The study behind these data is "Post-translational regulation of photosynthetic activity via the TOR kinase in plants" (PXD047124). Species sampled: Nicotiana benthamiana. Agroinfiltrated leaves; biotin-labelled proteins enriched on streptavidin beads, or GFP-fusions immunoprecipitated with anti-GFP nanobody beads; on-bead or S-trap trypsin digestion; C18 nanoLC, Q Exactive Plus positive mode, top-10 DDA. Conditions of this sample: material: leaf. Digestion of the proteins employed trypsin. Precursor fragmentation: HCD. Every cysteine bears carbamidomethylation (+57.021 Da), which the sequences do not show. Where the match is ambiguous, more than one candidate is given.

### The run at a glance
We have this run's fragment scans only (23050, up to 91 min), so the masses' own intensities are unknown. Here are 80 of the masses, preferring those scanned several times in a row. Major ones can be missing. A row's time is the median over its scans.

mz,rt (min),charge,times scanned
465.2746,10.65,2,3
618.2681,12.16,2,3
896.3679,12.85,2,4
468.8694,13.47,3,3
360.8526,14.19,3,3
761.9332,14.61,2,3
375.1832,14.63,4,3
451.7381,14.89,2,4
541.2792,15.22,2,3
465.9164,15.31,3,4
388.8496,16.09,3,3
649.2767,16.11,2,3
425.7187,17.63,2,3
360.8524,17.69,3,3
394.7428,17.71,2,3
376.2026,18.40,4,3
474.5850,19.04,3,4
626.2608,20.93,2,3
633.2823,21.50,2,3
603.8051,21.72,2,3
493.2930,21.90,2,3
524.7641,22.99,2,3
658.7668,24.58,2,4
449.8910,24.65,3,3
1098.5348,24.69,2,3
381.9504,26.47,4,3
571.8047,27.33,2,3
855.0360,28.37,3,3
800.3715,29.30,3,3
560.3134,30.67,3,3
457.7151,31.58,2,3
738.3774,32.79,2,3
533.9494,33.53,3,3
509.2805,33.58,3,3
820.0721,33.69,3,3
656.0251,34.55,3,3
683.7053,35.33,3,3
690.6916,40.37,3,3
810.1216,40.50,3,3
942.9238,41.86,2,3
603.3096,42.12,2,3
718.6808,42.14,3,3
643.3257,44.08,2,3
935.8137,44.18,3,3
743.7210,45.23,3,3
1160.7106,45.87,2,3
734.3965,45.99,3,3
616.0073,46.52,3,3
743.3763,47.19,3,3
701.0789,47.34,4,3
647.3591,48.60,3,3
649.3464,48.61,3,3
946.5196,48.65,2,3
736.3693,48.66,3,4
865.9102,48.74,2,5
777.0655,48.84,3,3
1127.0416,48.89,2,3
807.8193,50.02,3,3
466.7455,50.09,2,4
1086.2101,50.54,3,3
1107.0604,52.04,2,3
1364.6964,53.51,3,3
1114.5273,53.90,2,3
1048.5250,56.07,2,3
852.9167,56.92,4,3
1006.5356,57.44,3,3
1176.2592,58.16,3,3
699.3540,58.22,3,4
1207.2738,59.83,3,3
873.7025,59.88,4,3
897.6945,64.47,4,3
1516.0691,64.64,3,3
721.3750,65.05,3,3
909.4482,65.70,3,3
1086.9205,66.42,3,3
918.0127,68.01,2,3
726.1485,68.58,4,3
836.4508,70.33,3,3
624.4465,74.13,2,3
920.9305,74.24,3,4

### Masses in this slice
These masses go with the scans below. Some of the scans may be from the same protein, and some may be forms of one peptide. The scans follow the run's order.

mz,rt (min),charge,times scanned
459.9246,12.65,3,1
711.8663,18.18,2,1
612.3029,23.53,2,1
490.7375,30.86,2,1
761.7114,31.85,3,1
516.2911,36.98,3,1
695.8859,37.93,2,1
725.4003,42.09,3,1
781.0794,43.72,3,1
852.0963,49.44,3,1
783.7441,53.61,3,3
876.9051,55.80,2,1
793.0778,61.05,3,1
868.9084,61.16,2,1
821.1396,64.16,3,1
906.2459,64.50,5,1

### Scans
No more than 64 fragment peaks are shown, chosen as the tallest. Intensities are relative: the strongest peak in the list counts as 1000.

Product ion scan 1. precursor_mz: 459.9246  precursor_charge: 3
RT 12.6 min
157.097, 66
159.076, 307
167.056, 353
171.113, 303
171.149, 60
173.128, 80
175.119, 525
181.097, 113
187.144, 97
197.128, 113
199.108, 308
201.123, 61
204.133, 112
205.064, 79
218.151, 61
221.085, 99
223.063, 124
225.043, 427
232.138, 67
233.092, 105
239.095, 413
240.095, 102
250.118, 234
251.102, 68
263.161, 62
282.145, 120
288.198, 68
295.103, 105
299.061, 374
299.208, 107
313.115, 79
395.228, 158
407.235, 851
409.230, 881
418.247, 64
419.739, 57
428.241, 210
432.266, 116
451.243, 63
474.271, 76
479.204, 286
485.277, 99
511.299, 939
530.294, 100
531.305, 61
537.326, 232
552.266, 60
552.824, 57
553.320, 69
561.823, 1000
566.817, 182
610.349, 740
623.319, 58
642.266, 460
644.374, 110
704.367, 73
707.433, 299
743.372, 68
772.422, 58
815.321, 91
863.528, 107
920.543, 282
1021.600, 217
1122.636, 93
Marked peaks: none
Potential peptides: unknown

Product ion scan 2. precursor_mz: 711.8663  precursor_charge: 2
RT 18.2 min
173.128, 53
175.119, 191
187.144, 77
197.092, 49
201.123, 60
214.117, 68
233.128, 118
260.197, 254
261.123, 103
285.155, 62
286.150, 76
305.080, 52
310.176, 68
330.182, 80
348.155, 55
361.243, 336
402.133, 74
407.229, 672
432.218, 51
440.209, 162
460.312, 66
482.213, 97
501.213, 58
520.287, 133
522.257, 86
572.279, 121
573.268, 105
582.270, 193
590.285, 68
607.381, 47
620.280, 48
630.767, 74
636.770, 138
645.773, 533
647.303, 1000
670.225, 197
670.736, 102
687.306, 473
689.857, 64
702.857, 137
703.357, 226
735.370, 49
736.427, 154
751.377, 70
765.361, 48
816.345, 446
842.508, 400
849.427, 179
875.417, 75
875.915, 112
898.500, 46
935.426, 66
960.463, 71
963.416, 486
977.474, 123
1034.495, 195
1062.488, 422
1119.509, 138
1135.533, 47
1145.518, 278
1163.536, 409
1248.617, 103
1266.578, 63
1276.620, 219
Marked peaks: 173.128 -> internal VT-CO, 201.123 -> internal VT, 260.197 -> y2, 361.243 -> y3, 460.312 -> y4, 482.213 -> b8(2+), 572.279 -> b5, 573.268 -> b10-H2O(2+), 582.270 -> b10(2+), 607.381 -> y5, 687.306 -> b6, 702.857 -> parent-H2O(2+), 703.357 -> parent-NH3(2+), 736.427 -> y6, 816.345 -> b7, 935.426 -> a8, 963.416 -> b8, 1034.495 -> y9-NH3, 1062.488 -> b9, 1135.533 -> a10, 1145.518 -> b10-H2O, 1163.536 -> b10, 1248.617 -> y11-H2O, 1276.620 -> b11
Potential peptides:
1. RTNAEN[+0.9840]EFVTIK: strong

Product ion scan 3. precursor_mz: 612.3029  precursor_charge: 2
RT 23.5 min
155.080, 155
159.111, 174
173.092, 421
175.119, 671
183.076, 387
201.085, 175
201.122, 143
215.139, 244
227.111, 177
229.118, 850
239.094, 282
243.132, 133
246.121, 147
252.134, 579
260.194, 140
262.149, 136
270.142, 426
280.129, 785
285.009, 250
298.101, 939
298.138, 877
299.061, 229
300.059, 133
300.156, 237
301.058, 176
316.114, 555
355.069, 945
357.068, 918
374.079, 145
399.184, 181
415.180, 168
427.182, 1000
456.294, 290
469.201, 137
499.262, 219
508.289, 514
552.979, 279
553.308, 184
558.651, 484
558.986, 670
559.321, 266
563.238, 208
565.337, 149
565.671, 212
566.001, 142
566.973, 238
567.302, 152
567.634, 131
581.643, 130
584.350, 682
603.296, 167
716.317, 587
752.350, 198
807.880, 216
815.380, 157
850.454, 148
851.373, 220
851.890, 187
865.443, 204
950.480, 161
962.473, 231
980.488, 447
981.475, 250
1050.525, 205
Marked peaks: 175.119 -> y1, 227.111 -> b2-NH3, 262.149 -> y2, 508.289 -> y4, 603.296 -> parent-H2O(2+), 716.317 -> b6, 752.350 -> y6, 815.380 -> b7, 865.443 -> y7, 962.473 -> b8
Potential peptides:
1. SRDLEDVFSR: strong

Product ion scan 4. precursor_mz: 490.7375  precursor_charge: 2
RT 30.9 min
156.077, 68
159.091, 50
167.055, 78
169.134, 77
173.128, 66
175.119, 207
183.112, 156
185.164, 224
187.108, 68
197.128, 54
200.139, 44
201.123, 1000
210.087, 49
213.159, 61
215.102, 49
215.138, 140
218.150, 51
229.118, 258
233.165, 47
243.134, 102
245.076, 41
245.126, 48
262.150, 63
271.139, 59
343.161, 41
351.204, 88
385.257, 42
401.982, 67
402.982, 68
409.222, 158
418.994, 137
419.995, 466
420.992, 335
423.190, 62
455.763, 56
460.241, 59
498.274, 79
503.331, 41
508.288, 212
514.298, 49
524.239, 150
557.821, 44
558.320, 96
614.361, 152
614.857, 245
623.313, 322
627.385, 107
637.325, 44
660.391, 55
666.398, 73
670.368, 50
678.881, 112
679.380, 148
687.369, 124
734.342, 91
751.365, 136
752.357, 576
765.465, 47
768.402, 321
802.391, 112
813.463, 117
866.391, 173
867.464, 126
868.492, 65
Relative to scan 3, this peptide measures about 243.13 Da lighter. The peaks in common include that scan's y1, y2, y4 and y6.
Marked peaks: 175.119 -> y1, 201.123 -> a2, 229.118 -> b2, 245.126 -> y2-NH3, 262.150 -> y2, 409.222 -> y3, 508.288 -> y4, 623.313 -> y5, 734.342 -> y6-H2O, 752.357 -> y6
Potential peptides:
1. DLEDVFSR: very strong

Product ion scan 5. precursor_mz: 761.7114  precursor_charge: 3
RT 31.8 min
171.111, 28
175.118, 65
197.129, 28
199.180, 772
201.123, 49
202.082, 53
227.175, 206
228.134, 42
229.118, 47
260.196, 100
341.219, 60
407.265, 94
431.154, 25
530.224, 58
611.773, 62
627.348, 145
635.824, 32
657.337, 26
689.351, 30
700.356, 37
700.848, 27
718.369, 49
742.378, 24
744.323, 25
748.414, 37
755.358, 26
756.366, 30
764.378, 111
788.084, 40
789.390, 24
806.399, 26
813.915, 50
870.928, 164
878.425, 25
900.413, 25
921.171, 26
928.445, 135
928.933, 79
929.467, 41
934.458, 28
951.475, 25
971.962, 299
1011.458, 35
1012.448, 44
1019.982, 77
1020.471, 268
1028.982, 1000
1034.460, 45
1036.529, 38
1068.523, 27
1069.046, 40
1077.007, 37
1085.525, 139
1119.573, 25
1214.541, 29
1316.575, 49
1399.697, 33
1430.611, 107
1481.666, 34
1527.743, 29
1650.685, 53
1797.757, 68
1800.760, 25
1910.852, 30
Marked peaks: 199.180 -> a2, 202.082 -> internal NS, 227.175 -> b2, 228.134 -> internal IN, 260.196 -> y2, 341.219 -> b3, 407.265 -> y3, 431.154 -> internal NSDN, 627.348 -> y5, 635.824 -> y11(2+), 700.356 -> y12(2+), 742.378 -> y6, 764.378 -> y13(2+), 813.915 -> y14(2+), 870.928 -> y15(2+), 928.445 -> y16(2+), 971.962 -> y17(2+), 1019.982 -> y18-H2O(2+), 1020.471 -> y18-NH3(2+), 1028.982 -> y18(2+), 1077.007 -> y19-NH3(2+), 1085.525 -> y19(2+), 1399.697 -> y12, 1527.743 -> y13
Potential peptides:
1. IINSDNVQEAARETDGYFIK: very strong

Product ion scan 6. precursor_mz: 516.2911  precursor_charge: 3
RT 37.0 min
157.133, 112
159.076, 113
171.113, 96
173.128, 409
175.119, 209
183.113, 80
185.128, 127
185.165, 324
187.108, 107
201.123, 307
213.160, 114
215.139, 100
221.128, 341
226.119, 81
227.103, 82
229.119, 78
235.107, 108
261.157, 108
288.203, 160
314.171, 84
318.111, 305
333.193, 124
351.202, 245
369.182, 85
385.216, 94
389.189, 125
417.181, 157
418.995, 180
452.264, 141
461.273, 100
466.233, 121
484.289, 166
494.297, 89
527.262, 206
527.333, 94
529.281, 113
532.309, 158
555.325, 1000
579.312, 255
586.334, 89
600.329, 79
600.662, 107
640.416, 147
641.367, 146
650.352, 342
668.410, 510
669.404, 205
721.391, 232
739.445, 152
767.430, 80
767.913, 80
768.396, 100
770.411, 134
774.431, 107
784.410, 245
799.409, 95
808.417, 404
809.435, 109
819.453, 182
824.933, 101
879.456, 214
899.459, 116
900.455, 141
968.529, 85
Marked peaks: 333.193 -> y3-H2O, 351.202 -> y3, 385.216 -> b3, 466.233 -> y4, 484.289 -> b4, 527.333 -> a5, 532.309 -> b11-H2O(2+), 555.325 -> b5, 579.312 -> y5, 640.416 -> a6, 650.352 -> y6, 668.410 -> b6, 721.391 -> y7, 739.445 -> b7, 808.417 -> y8, 879.456 -> y9
Potential peptides:
1. REVVAIASAALDGFK: very strong

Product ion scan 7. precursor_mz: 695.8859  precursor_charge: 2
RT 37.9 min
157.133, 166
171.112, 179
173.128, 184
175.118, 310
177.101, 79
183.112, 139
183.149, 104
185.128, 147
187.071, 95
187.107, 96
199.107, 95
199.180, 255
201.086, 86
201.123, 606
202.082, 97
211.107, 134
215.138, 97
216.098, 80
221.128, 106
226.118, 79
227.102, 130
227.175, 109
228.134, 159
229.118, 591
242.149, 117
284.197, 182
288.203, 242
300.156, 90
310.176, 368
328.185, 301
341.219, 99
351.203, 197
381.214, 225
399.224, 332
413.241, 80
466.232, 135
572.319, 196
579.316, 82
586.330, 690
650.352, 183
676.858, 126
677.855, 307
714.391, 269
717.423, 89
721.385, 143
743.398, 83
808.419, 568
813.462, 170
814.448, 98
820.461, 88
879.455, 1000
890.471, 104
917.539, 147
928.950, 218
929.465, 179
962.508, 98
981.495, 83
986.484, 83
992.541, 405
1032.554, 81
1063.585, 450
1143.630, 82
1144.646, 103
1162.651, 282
Compared with scan 6, the neutral mass is about 156.09 Da lighter. Recurring here: scan 6's y3, y4, y5, y6, y7, y8 and y9. Moved by the same mass: that scan's b3 to 229.118 (b2 here), b4 to 328.185 (b3 here), b5 to 399.224 (b4 here).
Marked peaks: 157.133 -> internal AI-CO, 171.112 -> internal VA, 185.128 -> internal AI, 201.123 -> a2, 211.107 -> b2-H2O, 229.118 -> b2, 284.197 -> internal VAI, 300.156 -> internal ALD, 310.176 -> b3-H2O, 328.185 -> b3, 351.203 -> y3, 381.214 -> b4-H2O, 399.224 -> b4, 466.232 -> y4, 579.316 -> y5, 650.352 -> y6, 721.385 -> y7, 808.419 -> y8, 879.455 -> y9, 992.541 -> y10, 1063.585 -> y11, 1144.646 -> y12-H2O, 1162.651 -> y12
Potential peptides:
1. EVVAIASAALDGFK: very strong

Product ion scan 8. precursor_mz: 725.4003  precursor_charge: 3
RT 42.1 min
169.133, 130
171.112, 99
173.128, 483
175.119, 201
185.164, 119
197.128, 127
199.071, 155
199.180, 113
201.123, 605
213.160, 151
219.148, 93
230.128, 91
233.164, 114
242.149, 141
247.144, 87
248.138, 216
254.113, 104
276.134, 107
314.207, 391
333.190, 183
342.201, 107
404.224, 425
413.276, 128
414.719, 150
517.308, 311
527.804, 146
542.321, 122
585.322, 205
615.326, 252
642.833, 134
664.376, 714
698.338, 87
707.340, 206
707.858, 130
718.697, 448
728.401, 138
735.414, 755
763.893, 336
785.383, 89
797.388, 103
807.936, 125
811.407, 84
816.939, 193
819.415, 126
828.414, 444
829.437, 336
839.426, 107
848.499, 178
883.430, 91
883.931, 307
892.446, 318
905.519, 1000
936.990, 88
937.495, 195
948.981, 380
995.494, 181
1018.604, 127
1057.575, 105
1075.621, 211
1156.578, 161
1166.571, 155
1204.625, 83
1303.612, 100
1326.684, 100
Marked peaks: 171.112 -> internal GI, 173.128 -> a2, 175.119 -> y1, 185.164 -> internal VL-CO, 201.123 -> b2, 213.160 -> internal VL, 242.149 -> internal GLA, 314.207 -> b3, 333.190 -> y3, 342.201 -> internal LVE, 404.224 -> y4, 413.276 -> b4, 517.308 -> y5, 542.321 -> b5, 664.376 -> y6, 735.414 -> y7, 807.936 -> y17-H2O(2+), 816.939 -> y17(2+), 848.499 -> y8, 905.519 -> y9, 1018.604 -> y10, 1075.621 -> y11, 1156.578 -> b12, 1326.684 -> b14
Potential peptides:
1. TVLVEPTSGNTGIGLAFIAASR: very strong

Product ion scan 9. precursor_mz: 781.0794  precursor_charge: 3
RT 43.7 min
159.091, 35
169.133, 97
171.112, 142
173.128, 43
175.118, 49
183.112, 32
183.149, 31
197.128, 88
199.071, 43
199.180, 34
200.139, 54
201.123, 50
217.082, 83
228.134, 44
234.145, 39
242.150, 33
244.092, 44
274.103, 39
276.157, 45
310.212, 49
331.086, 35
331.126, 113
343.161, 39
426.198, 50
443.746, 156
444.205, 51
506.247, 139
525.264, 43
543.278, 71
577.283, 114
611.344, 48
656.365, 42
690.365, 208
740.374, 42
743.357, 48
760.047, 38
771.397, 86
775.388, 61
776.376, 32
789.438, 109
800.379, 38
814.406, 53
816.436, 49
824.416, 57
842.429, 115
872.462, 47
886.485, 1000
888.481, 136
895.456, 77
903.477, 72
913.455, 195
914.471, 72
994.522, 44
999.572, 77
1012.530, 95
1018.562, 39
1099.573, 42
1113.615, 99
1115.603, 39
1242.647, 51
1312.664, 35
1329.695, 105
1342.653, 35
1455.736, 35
Marked peaks: 169.133 -> internal PV-CO, 171.112 -> b2, 173.128 -> internal TV-CO, 183.112 -> internal TV-H2O, 197.128 -> internal PV, 199.071 -> internal DT-H2O, 200.139 -> a3, 201.123 -> internal TV, 217.082 -> internal DT, 228.134 -> b3, 242.150 -> internal AAV, 244.092 -> internal EN, 274.103 -> internal GDT, 276.157 -> y2, 310.212 -> internal LPV, 331.126 -> internal SEN, 343.161 -> b4, 426.198 -> b5-H2O, 443.746 -> y8(2+), 444.205 -> b5, 506.247 -> y4, 525.264 -> b6-H2O, 543.278 -> b6, 577.283 -> y5, 611.344 -> internal PVLATE, 656.365 -> b7, 690.365 -> y6, 771.397 -> b8, 775.388 -> parent-NH3(3+), 789.438 -> y7, 824.416 -> b9-H2O, 842.429 -> b9, 886.485 -> y8, 895.456 -> b10-H2O, 913.455 -> b10, 994.522 -> b11-H2O, 999.572 -> y9, 1012.530 -> b11, 1099.573 -> b12, 1113.615 -> y10, 1242.647 -> y11, 1312.664 -> y12-NH3, 1329.695 -> y12, 1342.653 -> b14, 1455.736 -> b15
Potential peptides:
1. AVGDTVLDAAVSENLPVLATEEK: very strong

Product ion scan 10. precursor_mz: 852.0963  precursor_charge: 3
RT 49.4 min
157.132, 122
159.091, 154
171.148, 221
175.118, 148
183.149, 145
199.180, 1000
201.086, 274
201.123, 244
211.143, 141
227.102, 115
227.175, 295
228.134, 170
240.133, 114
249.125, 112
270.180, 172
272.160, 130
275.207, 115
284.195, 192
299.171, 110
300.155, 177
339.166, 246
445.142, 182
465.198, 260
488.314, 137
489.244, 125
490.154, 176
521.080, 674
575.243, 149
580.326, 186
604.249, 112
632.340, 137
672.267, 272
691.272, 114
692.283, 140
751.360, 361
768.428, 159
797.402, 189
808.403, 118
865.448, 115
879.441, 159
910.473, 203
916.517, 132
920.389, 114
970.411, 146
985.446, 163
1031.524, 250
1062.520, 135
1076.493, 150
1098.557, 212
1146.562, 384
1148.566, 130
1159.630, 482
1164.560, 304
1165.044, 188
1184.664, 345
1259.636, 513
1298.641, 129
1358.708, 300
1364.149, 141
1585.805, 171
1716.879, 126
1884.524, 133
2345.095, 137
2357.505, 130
Marked peaks: 199.180 -> a2, 227.175 -> b2, 275.207 -> y2, 284.195 -> b3, 488.314 -> y4, 916.517 -> y8, 1031.524 -> y9, 1062.520 -> y18(2+), 1146.562 -> y10, 1164.560 -> y20(2+), 1259.636 -> y11, 1358.708 -> y12, 1716.879 -> y15
Potential peptides:
1. IIGFDEYMNLVLDDAEEVNVKK: very strong

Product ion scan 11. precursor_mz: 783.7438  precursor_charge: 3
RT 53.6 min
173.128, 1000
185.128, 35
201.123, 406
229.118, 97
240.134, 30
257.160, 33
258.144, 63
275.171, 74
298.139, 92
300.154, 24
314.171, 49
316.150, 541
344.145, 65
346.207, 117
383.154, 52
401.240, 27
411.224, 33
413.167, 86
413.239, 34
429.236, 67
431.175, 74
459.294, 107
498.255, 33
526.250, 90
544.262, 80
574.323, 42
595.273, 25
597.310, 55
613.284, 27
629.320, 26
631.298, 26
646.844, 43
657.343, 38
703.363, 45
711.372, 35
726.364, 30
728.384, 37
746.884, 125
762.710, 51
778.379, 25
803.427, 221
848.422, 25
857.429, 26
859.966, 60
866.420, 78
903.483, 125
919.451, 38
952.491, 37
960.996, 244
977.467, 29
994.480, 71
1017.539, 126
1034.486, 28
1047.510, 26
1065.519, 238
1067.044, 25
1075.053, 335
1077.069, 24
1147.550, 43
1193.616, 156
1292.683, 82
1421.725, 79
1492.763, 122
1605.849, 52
Marked peaks: 173.128 -> a2, 185.128 -> internal IA, 201.123 -> b2, 229.118 -> internal LD, 257.160 -> y2-H2O, 258.144 -> y2-NH3, 275.171 -> y2, 298.139 -> b3-H2O, 300.154 -> internal AEV, 314.171 -> internal IAE, 316.150 -> b3, 344.145 -> internal DLD, 346.207 -> y3, 401.240 -> a4, 411.224 -> b4-H2O, 413.239 -> internal IAEV, 429.236 -> b4, 431.175 -> internal DLDS, 459.294 -> y4, 526.250 -> b5-H2O, 544.262 -> b5, 574.323 -> y5, 597.310 -> y10(2+), 613.284 -> b6-H2O, 631.298 -> b6, 646.844 -> y11(2+), 703.363 -> y6, 711.372 -> y12(2+), 726.364 -> b7-H2O, 746.884 -> y13(2+), 803.427 -> y14(2+), 859.966 -> y15(2+), 866.420 -> y7, 903.483 -> y16(2+), 952.491 -> y17-NH3(2+), 960.996 -> y17(2+), 994.480 -> y8, 1017.539 -> y18(2+), 1047.510 -> y9-H2O, 1065.519 -> y9, 1075.053 -> y19(2+), 1193.616 -> y10, 1292.683 -> y11, 1421.725 -> y12, 1492.763 -> y13, 1605.849 -> y14
Potential peptides:
1. SLDLDSIIAEVKAQYEDIAQK: very strong

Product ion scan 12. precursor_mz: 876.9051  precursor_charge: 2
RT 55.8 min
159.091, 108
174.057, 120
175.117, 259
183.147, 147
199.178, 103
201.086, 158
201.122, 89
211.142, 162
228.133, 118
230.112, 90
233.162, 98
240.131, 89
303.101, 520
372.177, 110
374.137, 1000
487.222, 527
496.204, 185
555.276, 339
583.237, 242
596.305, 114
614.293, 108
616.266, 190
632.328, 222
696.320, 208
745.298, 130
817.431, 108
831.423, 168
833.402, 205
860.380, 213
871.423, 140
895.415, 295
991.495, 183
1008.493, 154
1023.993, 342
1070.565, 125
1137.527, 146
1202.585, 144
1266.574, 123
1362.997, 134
Marked peaks: 174.057 -> b1, 201.086 -> internal EA, 201.122 -> internal LS, 303.101 -> b2, 372.177 -> internal IEE, 374.137 -> b3, 487.222 -> b4, 496.204 -> y4, 583.237 -> y5, 616.266 -> b5, 696.320 -> y6, 745.298 -> b6, 895.415 -> y8, 1008.493 -> y9, 1137.527 -> y10, 1202.585 -> y11-CH4SO, 1266.574 -> y11
Potential peptides:
1. [+42.0106]-MEAIEELAQLSDSM[+15.9949]K: very strong

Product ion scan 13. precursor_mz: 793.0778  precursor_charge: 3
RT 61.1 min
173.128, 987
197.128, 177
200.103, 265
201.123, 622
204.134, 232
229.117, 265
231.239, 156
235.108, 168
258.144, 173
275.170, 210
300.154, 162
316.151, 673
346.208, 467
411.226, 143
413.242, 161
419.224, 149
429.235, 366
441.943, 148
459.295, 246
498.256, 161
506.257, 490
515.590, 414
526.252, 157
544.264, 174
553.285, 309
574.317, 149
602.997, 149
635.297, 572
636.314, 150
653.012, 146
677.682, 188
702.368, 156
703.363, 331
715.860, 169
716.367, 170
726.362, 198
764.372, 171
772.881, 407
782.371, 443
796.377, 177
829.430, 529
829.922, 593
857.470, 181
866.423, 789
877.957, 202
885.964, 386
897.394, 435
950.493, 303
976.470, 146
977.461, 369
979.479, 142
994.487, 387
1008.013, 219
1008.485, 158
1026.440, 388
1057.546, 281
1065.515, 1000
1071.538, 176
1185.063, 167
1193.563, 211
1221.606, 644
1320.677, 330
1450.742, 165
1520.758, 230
Compared with scan 11, this peptide measures about 28.00 Da heavier. The peaks in common include that scan's y2, y3, y4, y5, y6, y7, y8 and y9. Moved by the same mass: scan 11's y10 to 1221.606, y11 to 1320.677, y13 to 1520.758.
Marked peaks: 173.128 -> a2, 200.103 -> internal AQ, 201.123 -> b2, 229.117 -> internal LD, 258.144 -> y2-NH3, 275.170 -> y2, 300.154 -> internal AEV, 316.151 -> b3, 346.208 -> y3, 411.226 -> b4-H2O, 413.242 -> internal IAEV, 429.235 -> b4, 459.295 -> y4, 526.252 -> b5-H2O, 544.264 -> b5, 574.317 -> y5, 703.363 -> y6, 716.367 -> y12-H2O(2+), 726.362 -> b7-H2O, 829.430 -> b15-NH3(2+), 857.470 -> b8, 866.423 -> y7, 976.470 -> y8-H2O, 977.461 -> y8-NH3, 994.487 -> y8, 1008.013 -> b18-NH3(2+), 1057.546 -> b10, 1065.515 -> y9, 1221.606 -> y10, 1320.677 -> y11, 1520.758 -> y13
Potential peptides:
1. SLDLDSIIAEVK[+27.9949]AQYEDIAQK: strong

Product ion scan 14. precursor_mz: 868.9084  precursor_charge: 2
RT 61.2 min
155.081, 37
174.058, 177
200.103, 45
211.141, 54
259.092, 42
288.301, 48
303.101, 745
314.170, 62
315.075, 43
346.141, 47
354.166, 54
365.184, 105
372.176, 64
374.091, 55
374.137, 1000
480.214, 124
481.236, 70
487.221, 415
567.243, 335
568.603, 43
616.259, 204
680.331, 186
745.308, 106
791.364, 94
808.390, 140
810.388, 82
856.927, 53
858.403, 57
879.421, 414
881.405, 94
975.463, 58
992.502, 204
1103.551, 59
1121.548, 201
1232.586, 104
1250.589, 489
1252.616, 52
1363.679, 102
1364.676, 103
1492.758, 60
Relative to scan 12, this peptide measures about 15.99 Da lighter. Recurring here: that scan's b1, b2, b3, b4, b5 and b6. Moved by the same mass: scan 12's y4 to 480.214, y5 to 567.243, y6 to 680.331, y8 to 879.421, y9 to 992.502.
Marked peaks: 174.058 -> b1, 200.103 -> internal AQ, 259.092 -> internal EE, 303.101 -> b2, 314.170 -> internal EAI, 346.141 -> a3, 354.166 -> internal IEE-H2O, 365.184 -> y3, 372.176 -> internal IEE, 374.137 -> b3, 480.214 -> y4, 487.221 -> b4, 567.243 -> y5, 616.259 -> b5, 680.331 -> y6, 745.308 -> b6, 791.364 -> y7-NH3, 808.390 -> y7, 879.421 -> y8, 992.502 -> y9, 1103.551 -> y10-H2O, 1121.548 -> y10, 1232.586 -> y11-H2O, 1250.589 -> y11, 1363.679 -> y12, 1364.676 -> y12 13C
Potential peptides:
1. [+42.0106]-MEAIEELAQLSDSMK: very strong

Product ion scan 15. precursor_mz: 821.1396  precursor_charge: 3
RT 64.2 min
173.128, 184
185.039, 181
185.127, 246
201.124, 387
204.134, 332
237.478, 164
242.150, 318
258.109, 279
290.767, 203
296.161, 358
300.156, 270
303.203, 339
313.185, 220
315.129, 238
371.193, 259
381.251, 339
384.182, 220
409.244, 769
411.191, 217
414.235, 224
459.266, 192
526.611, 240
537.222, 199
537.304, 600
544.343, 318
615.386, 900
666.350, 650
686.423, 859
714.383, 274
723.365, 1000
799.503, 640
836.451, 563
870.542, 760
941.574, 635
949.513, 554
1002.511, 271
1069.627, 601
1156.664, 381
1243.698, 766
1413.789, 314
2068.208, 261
Marked peaks: 173.128 -> internal IS-CO, 185.127 -> internal LA, 201.124 -> internal IS, 204.134 -> y2, 242.150 -> internal LQ, 258.109 -> internal QE, 296.161 -> b3, 300.156 -> internal EGL, 303.203 -> y3, 313.185 -> internal ALQ, 315.129 -> internal QEG, 371.193 -> internal LQE, 381.251 -> a4, 409.244 -> b4, 414.235 -> y4-NH3, 537.304 -> b5, 544.343 -> y5, 615.386 -> y6, 666.350 -> b6, 686.423 -> y7, 723.365 -> b7, 799.503 -> y8, 836.451 -> b8, 870.542 -> y9, 941.574 -> y10, 1069.627 -> y12, 1156.664 -> y13, 1243.698 -> y14, 1413.789 -> y16
Potential peptides:
1. [-17.0265]-QLALQEGLLVGISSGAAALAAIQVGK: very strong

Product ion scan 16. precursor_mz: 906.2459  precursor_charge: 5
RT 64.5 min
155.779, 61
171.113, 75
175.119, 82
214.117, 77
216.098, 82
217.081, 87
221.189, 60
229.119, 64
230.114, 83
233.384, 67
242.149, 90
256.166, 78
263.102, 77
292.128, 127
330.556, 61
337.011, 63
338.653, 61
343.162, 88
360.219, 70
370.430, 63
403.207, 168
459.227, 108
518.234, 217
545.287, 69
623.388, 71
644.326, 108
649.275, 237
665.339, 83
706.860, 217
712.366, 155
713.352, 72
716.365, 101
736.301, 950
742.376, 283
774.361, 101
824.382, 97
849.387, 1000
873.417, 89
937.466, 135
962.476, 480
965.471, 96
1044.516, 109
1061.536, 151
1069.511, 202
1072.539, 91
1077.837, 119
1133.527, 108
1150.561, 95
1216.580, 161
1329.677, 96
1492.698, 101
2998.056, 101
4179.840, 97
Marked peaks: 175.119 -> y1, 214.117 -> internal NV, 216.098 -> internal SQ, 217.081 -> internal SE, 229.119 -> b2, 230.114 -> internal QT, 242.149 -> internal LQ, 263.102 -> internal DF, 292.128 -> internal YQ, 343.162 -> b3, 403.207 -> y3, 518.234 -> y4, 649.275 -> y5, 712.366 -> b6, 736.301 -> y6, 824.382 -> b7-NH3, 849.387 -> y7, 937.466 -> b8-NH3, 962.476 -> y8, 1044.516 -> y9-NH3, 1061.536 -> y9, 1069.511 -> b9, 1216.580 -> b10, 1329.677 -> b11, 1492.698 -> y13
Potential peptides:
1. LDNLQQEIDFLTALYQAELSQMQTQISETNVILSMDNNR: strong

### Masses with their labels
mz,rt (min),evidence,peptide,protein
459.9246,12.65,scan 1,unknown,-
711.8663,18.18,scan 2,RTNAEN[+0.9840]EFVTIK,"KRT1 of Homo sapiens (or a close relative), a contaminant"
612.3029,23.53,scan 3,SRDLEDVFSR,Serine/arginine-rich splicing factor RS2Z33-like (A0A1U7WP89)
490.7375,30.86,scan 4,DLEDVFSR,Serine/arginine-rich splicing factor RS2Z33-like (A0A1U7WP89)
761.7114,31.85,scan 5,IINSDNVQEAARETDGYFIK,Glucose-1-phosphate adenylyltransferase (A0A1U7W2P2)
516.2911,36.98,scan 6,REVVAIASAALDGFK,dynamin GTPase (A0A1U7W067)
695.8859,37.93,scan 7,EVVAIASAALDGFK,dynamin GTPase (A0A1U7W067)
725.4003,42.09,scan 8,TVLVEPTSGNTGIGLAFIAASR,Cysteine synthase (A0A1U7W303)
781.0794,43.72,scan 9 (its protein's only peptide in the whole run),AVGDTVLDAAVSENLPVLATEEK,"UPF0603 protein At1g54780, chloroplastic (A0A1U7W4S0) (rests on one peptide)"
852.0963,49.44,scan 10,IIGFDEYMNLVLDDAEEVNVKK,Small nuclear ribonucleoprotein E (A0A1U7WZB6)
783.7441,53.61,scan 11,SLDLDSIIAEVKAQYEDIAQK,"KRT1 of Homo sapiens (or a close relative), a contaminant"
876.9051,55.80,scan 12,[+42.0106]-MEAIEELAQLSDSM[+15.9949]K,dynamin GTPase (A0A1U7W067)
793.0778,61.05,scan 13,SLDLDSIIAEVK[+27.9949]AQYEDIAQK,"KRT1 of Homo sapiens (or a close relative), a contaminant"
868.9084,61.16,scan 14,[+42.0106]-MEAIEELAQLSDSMK,dynamin GTPase (A0A1U7W067)
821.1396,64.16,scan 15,[-17.0265]-QLALQEGLLVGISSGAAALAAIQVGK,Cysteine synthase (A0A1U7W303)
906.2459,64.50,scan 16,LDNLQQEIDFLTALYQAELSQMQTQISETNVILSMDNNR,"KRT1 of Homo sapiens (or a close relative), a contaminant"

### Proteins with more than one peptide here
- Scans 2, 11, 13 and 16: 3 peptides of Keratin, type II cytoskeletal 1 (KRT1, P04264, Homo sapiens), a common contaminant. These scans cover residues 277-288 and 305-364 of its 644 residues.
- Scans 3 and 4: 2 peptides of Serine/arginine-rich splicing factor RS2Z33-like (LOC104226220, A0A1U7WP89, Nicotiana sylvestris). These scans cover residues 24-33 of its 316 residues.
- Scans 6, 7, 12 and 14: 3 peptides of dynamin GTPase (LOC104223654, A0A1U7W067, Nicotiana sylvestris). These scans cover residues 1-15 and 457-471 of its 916 residues.
- Scans 8 and 15: 2 peptides of Cysteine synthase (LOC104219371, A0A1U7W303, Nicotiana sylvestris). These scans cover residues 133-154 and 322-347 of its 387 residues.